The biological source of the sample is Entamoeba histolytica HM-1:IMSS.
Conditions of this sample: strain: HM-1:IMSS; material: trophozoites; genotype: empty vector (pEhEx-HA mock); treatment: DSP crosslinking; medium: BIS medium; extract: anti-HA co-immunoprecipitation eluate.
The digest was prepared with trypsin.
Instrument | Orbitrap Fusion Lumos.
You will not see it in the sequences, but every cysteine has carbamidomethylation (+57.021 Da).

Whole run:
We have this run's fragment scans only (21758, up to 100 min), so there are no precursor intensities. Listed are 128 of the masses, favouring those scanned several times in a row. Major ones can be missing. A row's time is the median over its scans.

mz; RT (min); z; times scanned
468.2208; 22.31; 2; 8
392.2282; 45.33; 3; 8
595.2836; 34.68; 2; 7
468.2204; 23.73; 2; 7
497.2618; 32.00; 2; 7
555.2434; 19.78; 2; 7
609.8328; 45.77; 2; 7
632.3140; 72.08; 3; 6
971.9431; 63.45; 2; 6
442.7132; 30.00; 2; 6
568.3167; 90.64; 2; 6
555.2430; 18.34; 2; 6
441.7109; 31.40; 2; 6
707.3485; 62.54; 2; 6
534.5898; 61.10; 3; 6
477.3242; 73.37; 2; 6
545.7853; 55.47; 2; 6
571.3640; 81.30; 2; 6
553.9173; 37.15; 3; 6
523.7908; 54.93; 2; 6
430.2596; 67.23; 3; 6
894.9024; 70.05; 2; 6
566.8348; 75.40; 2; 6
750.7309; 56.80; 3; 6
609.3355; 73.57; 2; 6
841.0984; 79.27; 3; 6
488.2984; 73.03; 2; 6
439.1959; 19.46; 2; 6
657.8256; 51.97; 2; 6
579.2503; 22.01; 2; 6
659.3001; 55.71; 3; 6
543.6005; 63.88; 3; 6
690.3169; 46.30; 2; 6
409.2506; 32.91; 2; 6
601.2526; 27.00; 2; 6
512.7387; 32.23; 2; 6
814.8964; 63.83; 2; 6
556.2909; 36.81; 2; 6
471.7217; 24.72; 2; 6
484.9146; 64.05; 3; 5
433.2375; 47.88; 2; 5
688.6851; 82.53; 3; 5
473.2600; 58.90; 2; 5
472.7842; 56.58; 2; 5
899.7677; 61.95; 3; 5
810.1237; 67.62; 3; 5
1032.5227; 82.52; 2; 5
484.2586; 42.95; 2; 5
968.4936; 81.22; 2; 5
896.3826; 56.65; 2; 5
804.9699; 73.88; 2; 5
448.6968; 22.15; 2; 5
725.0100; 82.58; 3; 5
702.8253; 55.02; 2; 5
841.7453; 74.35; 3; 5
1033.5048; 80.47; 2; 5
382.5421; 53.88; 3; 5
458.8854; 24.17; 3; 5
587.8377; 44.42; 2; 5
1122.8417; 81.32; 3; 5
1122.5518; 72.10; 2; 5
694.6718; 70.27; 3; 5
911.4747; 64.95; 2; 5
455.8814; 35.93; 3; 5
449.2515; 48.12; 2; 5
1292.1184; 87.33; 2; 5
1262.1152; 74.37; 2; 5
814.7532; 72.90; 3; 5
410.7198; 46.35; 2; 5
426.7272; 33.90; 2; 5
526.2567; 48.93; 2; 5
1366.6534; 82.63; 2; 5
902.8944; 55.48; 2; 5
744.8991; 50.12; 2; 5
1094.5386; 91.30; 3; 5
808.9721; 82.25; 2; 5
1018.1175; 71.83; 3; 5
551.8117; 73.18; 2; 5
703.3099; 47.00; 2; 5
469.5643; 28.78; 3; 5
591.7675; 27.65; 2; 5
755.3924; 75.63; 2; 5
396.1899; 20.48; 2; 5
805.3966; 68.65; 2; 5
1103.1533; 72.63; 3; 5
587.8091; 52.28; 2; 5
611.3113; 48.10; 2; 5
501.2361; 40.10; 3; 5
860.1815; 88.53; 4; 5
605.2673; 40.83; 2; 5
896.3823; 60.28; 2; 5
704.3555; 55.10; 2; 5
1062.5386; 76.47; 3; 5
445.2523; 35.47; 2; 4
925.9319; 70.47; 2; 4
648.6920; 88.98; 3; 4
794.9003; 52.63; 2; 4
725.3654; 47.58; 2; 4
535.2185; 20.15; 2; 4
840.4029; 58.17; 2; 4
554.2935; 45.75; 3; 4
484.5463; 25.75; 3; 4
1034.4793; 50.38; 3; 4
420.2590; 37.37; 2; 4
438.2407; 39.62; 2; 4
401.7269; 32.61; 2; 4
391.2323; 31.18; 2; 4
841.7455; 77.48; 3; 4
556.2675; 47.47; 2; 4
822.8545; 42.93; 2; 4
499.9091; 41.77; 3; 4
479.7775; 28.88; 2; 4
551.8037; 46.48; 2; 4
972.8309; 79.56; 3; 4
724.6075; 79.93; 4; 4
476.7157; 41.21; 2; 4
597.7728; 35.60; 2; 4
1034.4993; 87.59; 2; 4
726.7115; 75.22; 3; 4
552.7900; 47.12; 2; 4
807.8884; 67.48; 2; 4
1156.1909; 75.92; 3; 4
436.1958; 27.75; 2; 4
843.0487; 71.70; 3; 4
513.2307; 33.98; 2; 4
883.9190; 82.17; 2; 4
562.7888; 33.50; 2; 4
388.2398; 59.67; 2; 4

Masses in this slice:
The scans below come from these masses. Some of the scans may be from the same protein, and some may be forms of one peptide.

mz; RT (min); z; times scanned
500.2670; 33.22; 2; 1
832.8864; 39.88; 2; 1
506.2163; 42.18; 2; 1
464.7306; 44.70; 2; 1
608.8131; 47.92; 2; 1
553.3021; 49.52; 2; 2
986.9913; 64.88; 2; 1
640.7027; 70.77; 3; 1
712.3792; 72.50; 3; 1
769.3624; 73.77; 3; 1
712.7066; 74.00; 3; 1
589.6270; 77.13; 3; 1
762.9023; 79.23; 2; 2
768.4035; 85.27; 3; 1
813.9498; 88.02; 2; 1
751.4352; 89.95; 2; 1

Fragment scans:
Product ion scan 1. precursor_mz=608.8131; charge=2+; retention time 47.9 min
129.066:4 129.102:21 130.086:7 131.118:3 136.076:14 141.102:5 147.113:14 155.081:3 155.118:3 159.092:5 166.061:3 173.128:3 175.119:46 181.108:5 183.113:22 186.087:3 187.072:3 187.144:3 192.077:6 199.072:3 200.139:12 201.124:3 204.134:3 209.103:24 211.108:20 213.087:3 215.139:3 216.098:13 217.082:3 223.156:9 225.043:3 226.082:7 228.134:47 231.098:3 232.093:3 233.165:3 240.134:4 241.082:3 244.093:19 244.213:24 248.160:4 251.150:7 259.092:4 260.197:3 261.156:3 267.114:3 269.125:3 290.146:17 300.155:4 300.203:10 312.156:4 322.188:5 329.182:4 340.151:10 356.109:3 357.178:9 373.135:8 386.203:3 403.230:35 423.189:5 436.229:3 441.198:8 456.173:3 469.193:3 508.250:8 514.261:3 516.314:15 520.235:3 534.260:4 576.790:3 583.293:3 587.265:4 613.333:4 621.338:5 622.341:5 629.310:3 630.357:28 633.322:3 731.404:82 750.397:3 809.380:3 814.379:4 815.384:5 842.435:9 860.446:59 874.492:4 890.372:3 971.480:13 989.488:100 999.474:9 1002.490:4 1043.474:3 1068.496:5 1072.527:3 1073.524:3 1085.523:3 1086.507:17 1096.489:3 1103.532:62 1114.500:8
Identified fragments: 175.12: y1, 290.15: y2, 403.23: y3, 516.31: y4, 630.36: y5, 731.40: y6, 860.45: y7, 989.49: y8, 1103.53: y9, 228.13: b2, 357.18: b3, 587.27: b5, 386.20: y3-17, 613.33: y5-17, 842.44: y7-18, 971.48: y8-18, 1085.52: y9-18, 1086.51: y9-17, 211.11: b2-17, 340.15: b3-17, 469.19: b4-17, 200.14: a2, 329.18: a3, 213.09: internal ET-18, 216.10: internal TN, 226.08: internal NE-18, 231.10: internal ET, 241.08: internal EE-18, 244.09: internal NE, 259.09: internal EE, 373.14: internal NEE
Suggested sequence: INEETNILDR, probability 0.99
Further peaks fit a co-eluting peptide: AHIGEIQASVWNHETK, 3+, precursor 607.31. Ions: 147.11: y1, 209.10: b2, 248.16: y2, 322.19: b3, 508.25: b5, 514.26: y4, 621.34: b6, 814.38: y6

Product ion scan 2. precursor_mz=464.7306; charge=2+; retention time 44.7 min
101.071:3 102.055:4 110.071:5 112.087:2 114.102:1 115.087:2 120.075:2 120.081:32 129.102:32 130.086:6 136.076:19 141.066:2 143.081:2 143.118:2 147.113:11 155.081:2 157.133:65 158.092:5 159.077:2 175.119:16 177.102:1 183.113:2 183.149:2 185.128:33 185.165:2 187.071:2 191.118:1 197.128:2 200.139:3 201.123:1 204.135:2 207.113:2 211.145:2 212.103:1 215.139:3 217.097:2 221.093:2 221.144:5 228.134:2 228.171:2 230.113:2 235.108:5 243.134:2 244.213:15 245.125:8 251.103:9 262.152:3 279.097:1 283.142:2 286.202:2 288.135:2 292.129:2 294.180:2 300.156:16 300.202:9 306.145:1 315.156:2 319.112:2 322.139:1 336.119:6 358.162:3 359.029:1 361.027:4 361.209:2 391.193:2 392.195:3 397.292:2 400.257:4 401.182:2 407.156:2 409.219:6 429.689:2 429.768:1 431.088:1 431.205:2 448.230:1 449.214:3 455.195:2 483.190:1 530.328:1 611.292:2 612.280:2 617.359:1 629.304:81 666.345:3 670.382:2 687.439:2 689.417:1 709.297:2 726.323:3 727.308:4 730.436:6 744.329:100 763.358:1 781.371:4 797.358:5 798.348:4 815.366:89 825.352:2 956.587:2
Identified fragments: 175.12: y1, 262.15: y2, 409.22: y3, 629.30: y5, 315.16: y5^2+, 744.33: y6, 815.37: y7, 185.13: b2, 300.16: b3, 158.09: y1-17, 245.13: y2-17, 392.20: y3-17, 448.23: y4-18, 449.21: y4-17, 611.29: y5-18, 612.28: y5-17, 726.32: y6-18, 727.31: y6-17, 797.36: y7-18, 798.35: y7-17, 157.13: a2, 159.08: internal AD-28, 187.07: internal AD, 207.11: internal FS-28, 217.10: internal FS-18, 221.09: internal YG, 235.11: internal FS, 251.10: internal DY-28, 279.10: internal DY, 292.13: internal GFS, 336.12: internal DYG, 407.16: internal ADYG, 455.20: internal YGFS, 483.19: internal DYGF, 112.09: immonium R-17, 120.08: immonium F, 136.08: immonium Y
Suggested sequence: IADYGFSR, probability 0.99

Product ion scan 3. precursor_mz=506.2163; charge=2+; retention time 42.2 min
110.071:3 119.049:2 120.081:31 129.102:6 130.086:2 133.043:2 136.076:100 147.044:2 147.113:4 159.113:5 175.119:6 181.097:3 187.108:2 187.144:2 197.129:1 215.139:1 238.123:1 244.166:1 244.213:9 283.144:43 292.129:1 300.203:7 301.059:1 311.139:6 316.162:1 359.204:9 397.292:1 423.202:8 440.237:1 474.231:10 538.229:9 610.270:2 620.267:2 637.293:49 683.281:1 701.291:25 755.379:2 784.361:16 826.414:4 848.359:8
Identified fragments: 175.12: y1, 423.20: y3, 538.23: y4, 701.29: y5, 848.36: y6, 311.14: b2, 359.20: y3-64, 474.23: y4-64, 637.29: y5-64, 683.28: y5-18, 784.36: y6-64, 283.14: a2, 120.08: immonium F, 136.08: immonium Y
Suggested sequence: YFYDTM[Oxidation]R, probability 0.99

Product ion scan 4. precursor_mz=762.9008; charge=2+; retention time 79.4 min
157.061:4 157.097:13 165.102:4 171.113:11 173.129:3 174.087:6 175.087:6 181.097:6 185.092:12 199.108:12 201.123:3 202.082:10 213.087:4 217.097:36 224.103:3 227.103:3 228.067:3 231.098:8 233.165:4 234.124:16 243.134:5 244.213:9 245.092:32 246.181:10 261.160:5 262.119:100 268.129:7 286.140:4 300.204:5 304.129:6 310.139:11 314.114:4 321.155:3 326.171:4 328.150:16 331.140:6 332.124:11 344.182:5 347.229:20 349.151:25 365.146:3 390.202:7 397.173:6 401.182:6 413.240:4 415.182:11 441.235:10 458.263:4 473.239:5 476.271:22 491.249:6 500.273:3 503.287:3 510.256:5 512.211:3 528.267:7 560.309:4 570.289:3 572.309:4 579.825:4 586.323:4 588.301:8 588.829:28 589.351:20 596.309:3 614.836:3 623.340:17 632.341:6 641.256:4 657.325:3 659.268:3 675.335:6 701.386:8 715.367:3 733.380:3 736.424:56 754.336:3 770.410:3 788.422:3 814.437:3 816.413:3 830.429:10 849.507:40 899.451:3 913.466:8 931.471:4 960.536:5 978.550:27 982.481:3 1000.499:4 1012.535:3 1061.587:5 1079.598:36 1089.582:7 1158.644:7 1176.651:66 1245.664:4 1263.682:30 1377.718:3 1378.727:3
Identified fragments: 246.18: y2, 347.23: y3, 476.27: y4, 589.35: y5, 736.42: y6, 849.51: y7, 978.55: y8, 1079.60: y9, 1176.65: y10, 588.83: y10^2+, 1263.68: y11, 632.34: y11^2+, 1377.72: y12, 262.12: b2, 349.15: b3, 458.26: y4-18, 960.54: y8-18, 1061.59: y9-18, 1158.64: y10-18, 579.83: y10-18^2+, 1245.66: y11-18, 623.34: y11-18^2+, 245.09: b2-17, 331.14: b3-18, 332.12: b3-17, 659.27: b6-17, 234.12: a2, 321.16: a3, 157.10: internal SP-28, 171.11: internal PT-28, 173.13: internal TV-28, 174.09: internal NS-28, 181.10: internal PT-18, 185.09: internal SP, 199.11: internal PT, 201.12: internal TV, 202.08: internal NS, 213.09: internal TE-18, 231.10: internal TE, 233.17: internal IF-28, 243.13: internal EI, 261.16: internal IF, 268.13: internal SPT-18, 286.14: internal SPT, 310.14: internal PTE-18, 326.17: internal TEI-18, 328.15: internal PTE, 344.18: internal TEI, 390.20: internal EIF, 415.18: internal SPTE, 441.24: internal PTEI, 491.25: internal TEIF, 503.29: internal EIFL, 588.30: internal PTEIF, 701.39: internal PTEIFL, 1378.73: y12 iso1
Suggested sequence: FNSPTEIFLETVK, probability 0.99

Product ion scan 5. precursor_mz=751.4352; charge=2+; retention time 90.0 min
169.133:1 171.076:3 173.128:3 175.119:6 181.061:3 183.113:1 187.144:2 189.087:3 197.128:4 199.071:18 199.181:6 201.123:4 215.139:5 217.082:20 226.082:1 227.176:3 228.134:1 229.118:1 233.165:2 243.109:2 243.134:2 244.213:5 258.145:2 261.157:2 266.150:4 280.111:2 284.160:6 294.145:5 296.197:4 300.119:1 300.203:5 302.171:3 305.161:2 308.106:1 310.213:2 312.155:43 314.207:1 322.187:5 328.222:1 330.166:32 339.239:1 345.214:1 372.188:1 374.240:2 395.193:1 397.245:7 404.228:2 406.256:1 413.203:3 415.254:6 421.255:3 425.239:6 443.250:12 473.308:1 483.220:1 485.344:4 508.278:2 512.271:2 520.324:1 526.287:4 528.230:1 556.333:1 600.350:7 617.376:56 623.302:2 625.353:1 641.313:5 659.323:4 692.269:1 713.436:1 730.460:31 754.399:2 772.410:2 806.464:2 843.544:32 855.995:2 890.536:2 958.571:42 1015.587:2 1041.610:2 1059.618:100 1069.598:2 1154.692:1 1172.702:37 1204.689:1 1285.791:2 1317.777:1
Identified fragments: 175.12: y1, 322.19: y2, 421.26: y3, 520.32: y4, 617.38: y5, 730.46: y6, 843.54: y7, 958.57: y8, 1059.62: y9, 1172.70: y10, 1285.79: y11, 217.08: b2, 330.17: b3, 443.25: b4, 659.32: b6, 772.41: b7, 305.16: y2-17, 404.23: y3-17, 600.35: y5-17, 713.44: y6-17, 1041.61: y9-18, 1154.69: y10-18, 199.07: b2-18, 312.16: b3-18, 425.24: b4-18, 526.29: b5-18, 641.31: b6-18, 754.40: b7-18, 189.09: a2, 302.17: a3, 415.25: a4, 169.13: internal PV-28, 173.13: internal SI-28, 183.11: internal SI-18, 187.14: internal IT-28, 197.13: internal PV, 199.18: internal II-28, 201.12: internal SI, 215.14: internal IT, 227.18: internal II, 229.12: internal DI, 296.20: internal PVV, 310.21: internal IPV, 314.21: internal SII, 328.22: internal IIT
Suggested sequence: ESIITDIIPVVFR, probability 0.99

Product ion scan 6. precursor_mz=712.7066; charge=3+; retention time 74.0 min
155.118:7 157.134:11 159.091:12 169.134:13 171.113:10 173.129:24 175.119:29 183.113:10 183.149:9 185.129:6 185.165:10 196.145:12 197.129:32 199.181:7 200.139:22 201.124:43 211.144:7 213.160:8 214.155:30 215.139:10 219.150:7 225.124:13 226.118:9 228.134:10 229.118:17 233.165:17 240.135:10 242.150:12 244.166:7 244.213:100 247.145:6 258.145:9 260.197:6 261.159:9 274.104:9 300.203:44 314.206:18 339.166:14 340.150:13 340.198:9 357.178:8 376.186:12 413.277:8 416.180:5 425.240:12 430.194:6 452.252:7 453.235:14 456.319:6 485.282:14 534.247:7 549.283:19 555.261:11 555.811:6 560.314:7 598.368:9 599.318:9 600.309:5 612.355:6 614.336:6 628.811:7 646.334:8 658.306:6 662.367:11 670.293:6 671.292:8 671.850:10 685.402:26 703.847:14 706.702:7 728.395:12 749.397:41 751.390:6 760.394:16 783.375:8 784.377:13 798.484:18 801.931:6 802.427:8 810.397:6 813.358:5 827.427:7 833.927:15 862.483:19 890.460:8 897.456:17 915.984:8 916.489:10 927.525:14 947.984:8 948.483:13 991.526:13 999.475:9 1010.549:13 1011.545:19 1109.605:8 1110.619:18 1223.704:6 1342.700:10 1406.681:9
Identified fragments: 175.12: y1, 549.28: y5, 662.37: y6, 749.40: y7, 862.48: y8, 991.53: y9, 560.31: y10^2+, 646.33: y12^2+, 703.85: y13^2+, 760.39: y14^2+, 833.93: y15^2+, 947.98: y17^2+, 242.15: b2, 357.18: b3, 485.28: y5-64, 598.37: y6-64, 685.40: y7-64, 798.48: y8-64, 927.53: y9-64, 614.34: y12-64^2+, 1342.70: y13-64, 671.85: y13-64^2+, 728.40: y14-64^2+, 751.39: y14-18^2+, 801.93: y15-64^2+, 915.98: y17-64^2+, 225.12: b2-17, 339.17: b3-18, 340.15: b3-17, 452.25: b4-18, 453.24: b4-17, 599.32: b5-18, 600.31: b5-17, 827.43: b7-18, 999.48: b9-18, 628.81: b11-18^2+, 214.16: a2, 706.70: prec-18^3+, 240.14: internal SLG-18, 258.15: internal SLG, 314.21: internal ISL, 376.19: internal DLF, 416.18: internal N[Deamidated]GDK, 430.19: internal GDKE, 802.43: y15-64^2+ iso1, 916.49: y17-64^2+ iso1, 948.48: y17^2+ iso1
Suggested sequence: QLDLFIN[Deamidated]GDKEISLGM[Oxidation]VAR, probability 0.98

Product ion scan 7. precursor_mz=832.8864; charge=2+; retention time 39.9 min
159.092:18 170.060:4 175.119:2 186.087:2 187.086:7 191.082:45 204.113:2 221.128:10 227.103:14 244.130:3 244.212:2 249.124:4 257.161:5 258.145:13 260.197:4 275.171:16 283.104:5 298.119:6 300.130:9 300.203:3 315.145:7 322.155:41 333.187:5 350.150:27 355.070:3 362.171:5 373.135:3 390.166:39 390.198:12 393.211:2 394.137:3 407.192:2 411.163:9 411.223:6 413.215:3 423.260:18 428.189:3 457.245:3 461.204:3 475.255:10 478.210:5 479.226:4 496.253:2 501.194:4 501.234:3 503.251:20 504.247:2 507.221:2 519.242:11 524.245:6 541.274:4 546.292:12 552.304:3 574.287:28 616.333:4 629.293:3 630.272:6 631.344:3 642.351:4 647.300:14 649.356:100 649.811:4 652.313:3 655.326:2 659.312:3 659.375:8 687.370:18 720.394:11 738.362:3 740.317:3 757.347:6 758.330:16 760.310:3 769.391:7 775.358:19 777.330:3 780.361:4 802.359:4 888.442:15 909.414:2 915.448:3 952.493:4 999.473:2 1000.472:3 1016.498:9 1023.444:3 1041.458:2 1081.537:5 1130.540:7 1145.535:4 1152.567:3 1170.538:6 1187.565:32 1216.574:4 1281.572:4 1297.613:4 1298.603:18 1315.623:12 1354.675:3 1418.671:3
Identified fragments: 275.17: y2, 390.20: y3, 519.24: y4, 647.30: y5, 775.36: y6, 888.44: y7, 1016.50: y8, 1130.54: y9, 1187.57: y10, 1315.62: y11, 350.15: b2, 478.21: b3, 777.33: b6, 257.16: y2-18, 258.15: y2-17, 501.23: y4-18, 629.29: y5-18, 630.27: y5-17, 757.35: y6-18, 758.33: y6-17, 999.47: y8-17, 1170.54: y10-17, 1297.61: y11-18, 1298.60: y11-17, 760.31: b6-17, 1000.47: b8-18, 322.16: a2, 300.13: internal QGN, 373.14: internal QED, 413.22: internal GNQI, 428.19: internal QGNQ, 501.19: internal QQED, 159.09: immonium W
Suggested sequence: YWQGNQIQQEDQK, probability 0.99

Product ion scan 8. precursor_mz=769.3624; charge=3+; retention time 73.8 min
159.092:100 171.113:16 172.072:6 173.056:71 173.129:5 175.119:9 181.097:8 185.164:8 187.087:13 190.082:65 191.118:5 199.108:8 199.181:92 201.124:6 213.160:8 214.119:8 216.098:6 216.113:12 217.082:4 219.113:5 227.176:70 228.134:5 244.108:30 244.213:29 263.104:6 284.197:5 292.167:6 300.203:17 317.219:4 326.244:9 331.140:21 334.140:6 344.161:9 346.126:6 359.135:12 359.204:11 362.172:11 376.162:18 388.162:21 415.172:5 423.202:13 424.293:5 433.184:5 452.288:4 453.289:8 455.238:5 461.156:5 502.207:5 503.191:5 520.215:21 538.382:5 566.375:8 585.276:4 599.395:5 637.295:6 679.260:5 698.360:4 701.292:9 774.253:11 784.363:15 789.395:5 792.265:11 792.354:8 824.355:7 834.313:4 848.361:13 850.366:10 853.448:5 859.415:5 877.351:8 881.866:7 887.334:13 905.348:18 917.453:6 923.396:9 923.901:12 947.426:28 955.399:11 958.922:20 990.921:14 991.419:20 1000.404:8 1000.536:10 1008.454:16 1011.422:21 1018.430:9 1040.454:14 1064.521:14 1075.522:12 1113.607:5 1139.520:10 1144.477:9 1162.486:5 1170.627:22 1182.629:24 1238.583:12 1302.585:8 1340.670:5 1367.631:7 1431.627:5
Against scan 3, this peptide measures about 1294.65 Da heavier. The peaks in common include that scan's y1, y3, y5 and y6.
Identified fragments: 175.12: y1, 423.20: y3, 701.29: y5, 848.36: y6, 1011.42: y7, 1139.52: y8, 1302.59: y9, 1431.63: y10, 824.36: y12^2+, 881.87: y13^2+, 955.40: y14^2+, 990.92: y15^2+, 1040.45: y16^2+, 227.18: b2, 326.24: b3, 359.20: y3-64, 520.22: y4-18, 637.30: y5-64, 784.36: y6-64, 947.43: y7-64, 1075.52: y8-64, 1238.58: y9-64, 1367.63: y10-64, 792.35: y12-64^2+, 958.92: y15-64^2+, 1008.45: y16-64^2+, 199.18: a2, 284.20: internal LVA, 334.14: internal AFD, 346.13: internal SEE, 991.42: y15^2+ iso1
Suggested sequence: LLVAFDSEEYKYFYDTM[Oxidation]R, probability 0.99

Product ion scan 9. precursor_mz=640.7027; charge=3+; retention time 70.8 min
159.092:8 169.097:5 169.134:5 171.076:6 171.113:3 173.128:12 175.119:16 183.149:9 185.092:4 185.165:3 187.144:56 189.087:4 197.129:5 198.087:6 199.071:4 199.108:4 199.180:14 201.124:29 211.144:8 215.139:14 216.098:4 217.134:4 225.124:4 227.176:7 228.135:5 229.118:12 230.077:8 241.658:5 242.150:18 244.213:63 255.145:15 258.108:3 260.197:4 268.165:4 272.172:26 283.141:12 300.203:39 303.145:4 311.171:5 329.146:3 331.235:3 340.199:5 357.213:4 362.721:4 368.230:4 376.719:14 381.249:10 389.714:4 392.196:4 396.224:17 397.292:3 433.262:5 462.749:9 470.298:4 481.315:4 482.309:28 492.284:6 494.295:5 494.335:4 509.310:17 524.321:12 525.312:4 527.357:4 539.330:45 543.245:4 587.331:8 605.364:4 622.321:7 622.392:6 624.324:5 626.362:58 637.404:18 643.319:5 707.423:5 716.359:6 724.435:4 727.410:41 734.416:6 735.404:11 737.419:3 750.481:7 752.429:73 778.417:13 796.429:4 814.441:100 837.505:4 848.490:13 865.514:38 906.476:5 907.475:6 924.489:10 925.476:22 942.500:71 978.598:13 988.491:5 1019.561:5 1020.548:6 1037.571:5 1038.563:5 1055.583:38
Identified fragments: 175.12: y1, 272.17: y2, 482.31: y4, 241.66: y4^2+, 539.33: y5, 626.36: y6, 727.41: y7, 814.44: y8, 942.50: y9, 1055.58: y10, 229.12: b2, 357.21: b3, 752.43: b7, 376.72: b7^2+, 865.51: b8, 433.26: b8^2+, 978.60: b9, 255.15: y2-17, 368.23: y3-17, 796.43: y8-18, 924.49: y9-18, 925.48: y9-17, 462.75: y9-18^2+, 1037.57: y10-18, 1038.56: y10-17, 622.32: b6-17, 311.17: b6-18^2+, 734.42: b7-18, 735.40: b7-17, 848.49: b8-17, 201.12: a2, 724.44: a7, 169.10: internal PA, 171.08: internal ST-18, 183.15: internal PL-28, 189.09: internal ST, 198.09: internal QS-18, 199.18: internal LL-28, 211.14: internal PL, 216.10: internal QS, 227.18: internal LL, 228.14: internal NL, 242.15: internal LQ, 268.17: internal GPL, 283.14: internal PAN, 396.22: internal PANL, 509.31: internal PANLL, 622.39: internal PANLLL
Suggested sequence: DLKPANLLLQSTSGPLPR, probability 0.99

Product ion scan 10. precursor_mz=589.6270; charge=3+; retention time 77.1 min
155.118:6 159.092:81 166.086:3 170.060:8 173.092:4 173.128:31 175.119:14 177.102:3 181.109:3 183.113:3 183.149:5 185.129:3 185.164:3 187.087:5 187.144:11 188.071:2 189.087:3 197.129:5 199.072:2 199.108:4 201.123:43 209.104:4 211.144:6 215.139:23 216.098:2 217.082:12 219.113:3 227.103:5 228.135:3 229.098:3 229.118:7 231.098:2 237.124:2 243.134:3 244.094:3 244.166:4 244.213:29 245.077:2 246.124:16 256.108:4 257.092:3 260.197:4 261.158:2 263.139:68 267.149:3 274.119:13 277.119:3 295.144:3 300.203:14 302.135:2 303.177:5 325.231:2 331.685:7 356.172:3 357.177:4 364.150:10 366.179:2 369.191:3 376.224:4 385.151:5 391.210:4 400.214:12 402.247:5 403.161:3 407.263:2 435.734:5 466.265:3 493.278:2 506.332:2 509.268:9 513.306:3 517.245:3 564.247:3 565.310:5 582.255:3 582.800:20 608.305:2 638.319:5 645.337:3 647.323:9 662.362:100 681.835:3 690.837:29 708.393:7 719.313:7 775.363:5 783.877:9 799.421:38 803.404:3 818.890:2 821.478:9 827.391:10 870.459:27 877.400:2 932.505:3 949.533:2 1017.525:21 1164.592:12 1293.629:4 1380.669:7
Identified fragments: 175.12: y1, 303.18: y2, 402.25: y3, 565.31: y4, 662.36: y5, 331.69: y5^2+, 799.42: y6, 400.21: y6^2+, 870.46: y7, 435.73: y7^2+, 1017.53: y8, 509.27: y8^2+, 1164.59: y9, 582.80: y9^2+, 1293.63: y10, 647.32: y10^2+, 1380.67: y11, 690.84: y11^2+, 783.88: y12^2+, 827.39: y13^2+, 201.12: b2, 645.34: y5-17, 638.32: y10-18^2+, 681.84: y11-18^2+, 775.36: y12-17^2+, 183.11: b2-18, 369.19: b3-18, 173.13: a2, 181.11: internal AH-28, 189.09: internal SE-28, 199.07: internal SE-18, 209.10: internal AH, 217.08: internal SE, 219.11: internal FA, 228.14: internal VQ, 246.12: internal SW-28, 256.11: internal SW-18, 263.14: internal YV, 267.15: internal FF-28, 274.12: internal SW, 277.12: internal EF, 295.14: internal FF, 356.17: internal FAH, 364.15: internal SEF, 366.18: internal FFA, 385.15: internal WSE-18, 403.16: internal WSE, 159.09: immonium W
Suggested sequence: LSWSEFFAHPYVQR, probability 0.99

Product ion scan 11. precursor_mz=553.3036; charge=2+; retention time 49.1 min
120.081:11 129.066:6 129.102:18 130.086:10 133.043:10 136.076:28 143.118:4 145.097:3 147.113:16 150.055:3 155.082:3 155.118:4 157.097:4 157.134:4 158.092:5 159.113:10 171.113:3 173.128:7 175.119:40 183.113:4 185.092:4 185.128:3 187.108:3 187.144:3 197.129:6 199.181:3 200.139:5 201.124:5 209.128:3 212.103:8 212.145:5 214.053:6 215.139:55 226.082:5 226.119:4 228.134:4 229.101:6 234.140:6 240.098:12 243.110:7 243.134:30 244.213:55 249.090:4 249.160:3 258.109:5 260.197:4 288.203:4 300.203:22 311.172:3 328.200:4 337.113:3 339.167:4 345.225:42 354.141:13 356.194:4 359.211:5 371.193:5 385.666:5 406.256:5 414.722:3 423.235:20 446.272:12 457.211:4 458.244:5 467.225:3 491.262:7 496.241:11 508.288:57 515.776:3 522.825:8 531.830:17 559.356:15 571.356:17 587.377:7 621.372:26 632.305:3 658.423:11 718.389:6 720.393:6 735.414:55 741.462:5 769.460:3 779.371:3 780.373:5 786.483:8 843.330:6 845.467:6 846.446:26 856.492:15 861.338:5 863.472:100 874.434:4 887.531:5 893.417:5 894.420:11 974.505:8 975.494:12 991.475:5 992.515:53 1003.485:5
Identified fragments: 175.12: y1, 288.20: y2, 345.23: y3, 508.29: y4, 621.37: y5, 735.41: y6, 863.47: y7, 992.52: y8, 243.13: b2, 371.19: b3, 158.09: y1-17, 328.20: y3-17, 491.26: y4-17, 718.39: y6-17, 846.45: y7-17, 974.51: y8-18, 975.49: y8-17, 467.23: b4-18, 215.14: a2, 143.12: internal GI-28, 171.11: internal GI, 200.14: internal NL-28, 228.13: internal NL, 240.10: internal EQ-18, 243.11: internal QN, 258.11: internal EQ, 356.19: internal QNL, 136.08: immonium Y
Suggested sequence: IEQNLYGIR, probability 0.99

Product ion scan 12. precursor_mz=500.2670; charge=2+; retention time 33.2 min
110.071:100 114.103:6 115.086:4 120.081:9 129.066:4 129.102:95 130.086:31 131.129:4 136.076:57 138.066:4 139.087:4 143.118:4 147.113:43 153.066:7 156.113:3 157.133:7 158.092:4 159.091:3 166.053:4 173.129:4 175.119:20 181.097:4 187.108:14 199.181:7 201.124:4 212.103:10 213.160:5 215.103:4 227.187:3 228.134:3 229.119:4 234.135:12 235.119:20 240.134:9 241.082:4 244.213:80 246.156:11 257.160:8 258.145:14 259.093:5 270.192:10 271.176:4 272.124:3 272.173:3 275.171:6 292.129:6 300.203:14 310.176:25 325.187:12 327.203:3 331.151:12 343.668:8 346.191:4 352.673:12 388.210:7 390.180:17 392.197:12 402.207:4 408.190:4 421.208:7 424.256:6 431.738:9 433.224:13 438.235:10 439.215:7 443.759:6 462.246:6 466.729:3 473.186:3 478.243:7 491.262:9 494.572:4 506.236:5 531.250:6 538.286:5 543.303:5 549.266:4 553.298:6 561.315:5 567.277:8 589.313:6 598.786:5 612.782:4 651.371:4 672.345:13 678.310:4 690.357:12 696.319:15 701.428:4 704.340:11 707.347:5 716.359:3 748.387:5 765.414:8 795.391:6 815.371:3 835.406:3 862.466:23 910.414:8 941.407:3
Identified fragments: 147.11: y1, 310.18: y2, 439.22: y3, 538.29: y4, 651.37: y5, 765.41: y6, 862.47: y7, 431.74: y7^2+, 235.12: b2, 462.25: b4, 561.32: b5, 690.36: b6, 129.10: y1-18, 130.09: y1-17, 421.21: y3-18, 748.39: y6-17, 331.15: b3-18, 543.30: b5-18, 672.35: b6-18, 835.41: b7-18, 491.26: prec-18^2+, 325.19: internal PNL, 327.20: internal NLV, 424.26: internal PNLV, 553.30: internal PNLVE, 716.36: internal PNLVEY, 110.07: immonium H, 136.08: immonium Y
Suggested sequence: HPNLVEYK, probability 0.99

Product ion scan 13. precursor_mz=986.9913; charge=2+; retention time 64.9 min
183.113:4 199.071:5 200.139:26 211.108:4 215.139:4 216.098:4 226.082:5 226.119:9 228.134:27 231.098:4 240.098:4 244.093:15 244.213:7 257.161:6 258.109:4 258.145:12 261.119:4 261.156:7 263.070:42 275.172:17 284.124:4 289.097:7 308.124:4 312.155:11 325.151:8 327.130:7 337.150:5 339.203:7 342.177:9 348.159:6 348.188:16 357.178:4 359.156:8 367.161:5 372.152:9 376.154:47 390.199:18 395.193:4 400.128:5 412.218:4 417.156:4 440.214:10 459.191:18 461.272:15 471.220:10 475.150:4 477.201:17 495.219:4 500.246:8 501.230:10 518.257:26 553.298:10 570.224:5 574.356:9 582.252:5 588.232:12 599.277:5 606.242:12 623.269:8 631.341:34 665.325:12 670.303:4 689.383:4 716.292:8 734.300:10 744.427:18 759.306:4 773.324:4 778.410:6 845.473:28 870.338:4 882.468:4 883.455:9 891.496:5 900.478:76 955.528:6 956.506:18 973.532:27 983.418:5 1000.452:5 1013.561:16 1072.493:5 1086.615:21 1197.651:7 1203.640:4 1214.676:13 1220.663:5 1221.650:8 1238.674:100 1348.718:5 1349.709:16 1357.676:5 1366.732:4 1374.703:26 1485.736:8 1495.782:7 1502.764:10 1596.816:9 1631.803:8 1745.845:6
Identified fragments: 275.17: y2, 390.20: y3, 518.26: y4, 631.34: y5, 744.43: y6, 845.47: y7, 973.53: y8, 1086.62: y9, 1214.68: y10, 1374.70: y11, 1502.76: y12, 1631.80: y13, 1745.85: y14, 228.13: b2, 342.18: b3, 471.22: b4, 599.28: b5, 759.31: b6, 1000.45: b8, 257.16: y2-18, 258.15: y2-17, 500.25: y4-18, 501.23: y4-17, 955.53: y8-18, 956.51: y8-17, 1197.65: y10-17, 1357.68: y11-17, 1485.74: y12-17, 211.11: b2-17, 325.15: b3-17, 582.25: b5-17, 870.34: b7-17, 983.42: b8-17, 200.14: a2, 357.18: internal LNE, 372.15: internal NEQ, 417.16: internal QCQ
Suggested sequence: NLNEQCQIQTLLQDQK, probability 0.99

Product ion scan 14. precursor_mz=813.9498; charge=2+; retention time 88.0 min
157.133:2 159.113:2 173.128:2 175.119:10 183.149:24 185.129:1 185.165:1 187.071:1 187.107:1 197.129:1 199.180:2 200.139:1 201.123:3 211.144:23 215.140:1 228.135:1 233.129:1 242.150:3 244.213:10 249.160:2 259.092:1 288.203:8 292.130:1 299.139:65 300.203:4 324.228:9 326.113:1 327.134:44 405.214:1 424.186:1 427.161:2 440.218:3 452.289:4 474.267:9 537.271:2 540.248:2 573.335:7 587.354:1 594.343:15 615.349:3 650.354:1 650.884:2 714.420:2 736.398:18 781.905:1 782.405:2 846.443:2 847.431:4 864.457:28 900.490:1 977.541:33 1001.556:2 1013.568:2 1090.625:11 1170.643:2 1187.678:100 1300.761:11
Identified fragments: 175.12: y1, 288.20: y2, 474.27: y4, 573.34: y5, 736.40: y6, 864.46: y7, 977.54: y8, 1090.63: y9, 1187.68: y10, 594.34: y10^2+, 1300.76: y11, 650.88: y11^2+, 327.13: b2, 440.22: b3, 537.27: b4, 650.35: b5, 846.44: y7-18, 847.43: y7-17, 1170.64: y10-17, 299.14: a2, 183.15: internal LP-28, 187.07: internal GE, 211.14: internal LP, 242.15: internal IQ, 292.13: internal QY, 324.23: internal LPI, 405.21: internal IQY, 452.29: internal PIIQ, 615.35: internal PIIQY, 714.42: internal PIIQYV
Suggested sequence: YYLPIIQYVGELR, probability 0.99

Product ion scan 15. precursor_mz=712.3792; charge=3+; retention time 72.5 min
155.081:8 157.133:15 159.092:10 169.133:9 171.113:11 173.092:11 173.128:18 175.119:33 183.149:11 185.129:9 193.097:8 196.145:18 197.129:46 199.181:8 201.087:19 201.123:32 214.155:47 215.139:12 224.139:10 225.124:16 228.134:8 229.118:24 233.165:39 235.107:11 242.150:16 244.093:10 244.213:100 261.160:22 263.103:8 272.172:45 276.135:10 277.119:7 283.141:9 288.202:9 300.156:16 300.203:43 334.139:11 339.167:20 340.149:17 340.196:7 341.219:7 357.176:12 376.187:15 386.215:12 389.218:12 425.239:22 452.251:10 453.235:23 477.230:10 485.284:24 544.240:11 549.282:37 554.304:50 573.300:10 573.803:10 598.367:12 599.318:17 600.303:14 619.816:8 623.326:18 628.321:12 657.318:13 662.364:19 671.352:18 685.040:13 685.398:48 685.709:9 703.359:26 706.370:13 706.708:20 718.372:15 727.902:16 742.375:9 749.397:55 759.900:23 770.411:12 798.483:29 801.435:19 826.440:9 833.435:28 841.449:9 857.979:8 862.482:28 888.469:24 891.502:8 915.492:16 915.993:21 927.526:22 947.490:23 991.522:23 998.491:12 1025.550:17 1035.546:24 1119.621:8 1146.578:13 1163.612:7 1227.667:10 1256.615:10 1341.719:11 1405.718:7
Against scan 6, the neutral mass is about 0.98 Da lighter. Shared peaks include that scan's b2, b3, y1, y5, y6, y7, y8 and y9. Shifted by that mass, divided by the ion's charge: scan 6's y13^2+ to 703.36, y14^2+ to 759.90, y15^2+ to 833.44, y17^2+ to 947.49.
Identified fragments: 175.12: y1, 549.28: y5, 662.36: y6, 749.40: y7, 862.48: y8, 991.52: y9, 1119.62: y10, 1405.72: y13, 703.36: y13^2+, 759.90: y14^2+, 833.44: y15^2+, 947.49: y17^2+, 242.15: b2, 357.18: b3, 485.28: y5-64, 598.37: y6-64, 685.40: y7-64, 798.48: y8-64, 927.53: y9-64, 1227.67: y12-64, 1341.72: y13-64, 727.90: y14-64^2+, 801.44: y15-64^2+, 915.49: y17-64^2+, 224.14: b2-18, 225.12: b2-17, 339.17: b3-18, 340.15: b3-17, 452.25: b4-18, 453.24: b4-17, 599.32: b5-18, 600.30: b5-17, 826.44: b7-18, 998.49: b9-18, 1256.62: b11-17, 628.32: b11-18^2+, 214.16: a2, 706.37: prec-18^3+, 706.71: prec-17^3+, 376.19: internal DLF, 915.99: y17-64^2+ iso1
Suggested sequence: QLDLFINGDKEISLGM[Oxidation]VAR, probability 0.99

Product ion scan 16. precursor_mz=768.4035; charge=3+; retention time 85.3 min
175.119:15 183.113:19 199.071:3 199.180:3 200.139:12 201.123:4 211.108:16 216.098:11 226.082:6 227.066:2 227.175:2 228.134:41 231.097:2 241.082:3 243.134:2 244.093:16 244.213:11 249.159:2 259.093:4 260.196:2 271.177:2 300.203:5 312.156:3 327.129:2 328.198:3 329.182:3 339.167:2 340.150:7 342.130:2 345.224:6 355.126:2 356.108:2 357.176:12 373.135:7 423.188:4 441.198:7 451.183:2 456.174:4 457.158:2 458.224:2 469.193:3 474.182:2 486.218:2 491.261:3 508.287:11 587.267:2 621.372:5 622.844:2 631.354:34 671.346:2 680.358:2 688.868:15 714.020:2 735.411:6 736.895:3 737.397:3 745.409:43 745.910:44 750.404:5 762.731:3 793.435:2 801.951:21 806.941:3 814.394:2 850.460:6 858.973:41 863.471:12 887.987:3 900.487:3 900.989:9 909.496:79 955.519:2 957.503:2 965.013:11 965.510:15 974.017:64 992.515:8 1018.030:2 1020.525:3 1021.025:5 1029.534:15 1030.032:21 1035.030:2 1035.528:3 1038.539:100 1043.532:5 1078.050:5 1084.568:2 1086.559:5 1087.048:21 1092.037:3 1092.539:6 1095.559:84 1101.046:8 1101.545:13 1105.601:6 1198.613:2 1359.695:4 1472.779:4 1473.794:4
Relative to scan 1, the neutral mass is about 1086.58 Da heavier. The peaks in common include scan 1's b2, b3, b5 and y1.
Identified fragments: 175.12: y1, 345.22: y3, 508.29: y4, 621.37: y5, 735.41: y6, 863.47: y7, 992.52: y8, 1105.60: y9, 631.35: y10^2+, 688.87: y11^2+, 745.41: y12^2+, 801.95: y13^2+, 858.97: y14^2+, 909.50: y15^2+, 974.02: y16^2+, 1038.54: y17^2+, 1095.56: y18^2+, 228.13: b2, 357.18: b3, 486.22: b4, 587.27: b5, 814.39: b7, 1198.61: b10, 271.18: y2-17, 328.20: y3-17, 491.26: y4-17, 622.84: y10-17^2+, 1359.70: y11-17, 680.36: y11-17^2+, 1472.78: y12-17, 736.90: y12-17^2+, 793.44: y13-17^2+, 850.46: y14-17^2+, 900.49: y15-18^2+, 900.99: y15-17^2+, 965.01: y16-18^2+, 965.51: y16-17^2+, 1029.53: y17-18^2+, 1030.03: y17-17^2+, 1086.56: y18-18^2+, 1087.05: y18-17^2+, 211.11: b2-17, 339.17: b3-18, 340.15: b3-17, 469.19: b4-17, 200.14: a2, 329.18: a3, 458.22: a4, 762.73: prec-17^3+, 199.18: internal IL-28, 216.10: internal TN, 226.08: internal NE-18, 227.18: internal IL, 231.10: internal ET, 241.08: internal EE-18, 243.13: internal IE, 244.09: internal NE, 259.09: internal EE, 355.13: internal NEE-18, 373.14: internal NEE, 474.18: internal NEET, 737.40: y12-17^2+ iso1, 745.91: y12^2+ iso1, 1473.79: y12-17 iso1
Suggested sequence: INEETNILDRIEQNLYGIR, probability 0.99

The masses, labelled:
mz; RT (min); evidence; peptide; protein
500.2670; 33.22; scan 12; HPNLVEYK; Protein kinase domain containing protein (C4M4Q7)
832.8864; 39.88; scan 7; YWQGNQIQQEDQK; Protein kinase domain containing protein (C4M4Q7)
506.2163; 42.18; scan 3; YFYDTM[Oxidation]R; Uncharacterized protein (C4M7F7)
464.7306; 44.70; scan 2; IADYGFSR; Protein kinase domain containing protein (C4M4Q7)
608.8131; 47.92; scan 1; INEETNILDR; Uncharacterized protein (C4M7F7)
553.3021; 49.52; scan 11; IEQNLYGIR; Uncharacterized protein (C4M7F7)
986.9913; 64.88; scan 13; NLNEQCQIQTLLQDQK; Uncharacterized protein (C4M7F7)
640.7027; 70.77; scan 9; DLKPANLLLQSTSGPLPR; Protein kinase domain containing protein (C4M4Q7)
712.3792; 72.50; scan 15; QLDLFINGDKEISLGM[Oxidation]VAR; Uncharacterized protein (C4M7F7)
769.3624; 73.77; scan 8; LLVAFDSEEYKYFYDTM[Oxidation]R; Uncharacterized protein (C4M7F7)
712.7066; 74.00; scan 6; QLDLFIN[Deamidated]GDKEISLGM[Oxidation]VAR; Uncharacterized protein (C4M7F7)
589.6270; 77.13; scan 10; LSWSEFFAHPYVQR; Protein kinase domain containing protein (C4M4Q7)
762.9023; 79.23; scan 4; FNSPTEIFLETVK; Uncharacterized protein (C4M7F7)
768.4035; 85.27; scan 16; INEETNILDRIEQNLYGIR; Uncharacterized protein (C4M7F7)
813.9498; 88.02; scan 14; YYLPIIQYVGELR; Uncharacterized protein (C4M7F7)
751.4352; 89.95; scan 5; ESIITDIIPVVFR; Uncharacterized protein (C4M7F7)

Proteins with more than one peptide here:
- Scans 1, 3, 4, 5, 6, 8, 11, 13, 14, 15 and 16: 10 peptides of Uncharacterized protein (EHI_035980, C4M7F7). These scans cover residues 533-564, 644-661, 668-680, 734-746 and 836-870 of its 875 residues.
- Scans 2, 7, 9, 10 and 12: 5 peptides of Protein kinase domain containing protein (EHI_168210, C4M4Q7). These scans cover residues 112-124, 347-354, 430-447, 450-457 and 551-564 of its 584 residues.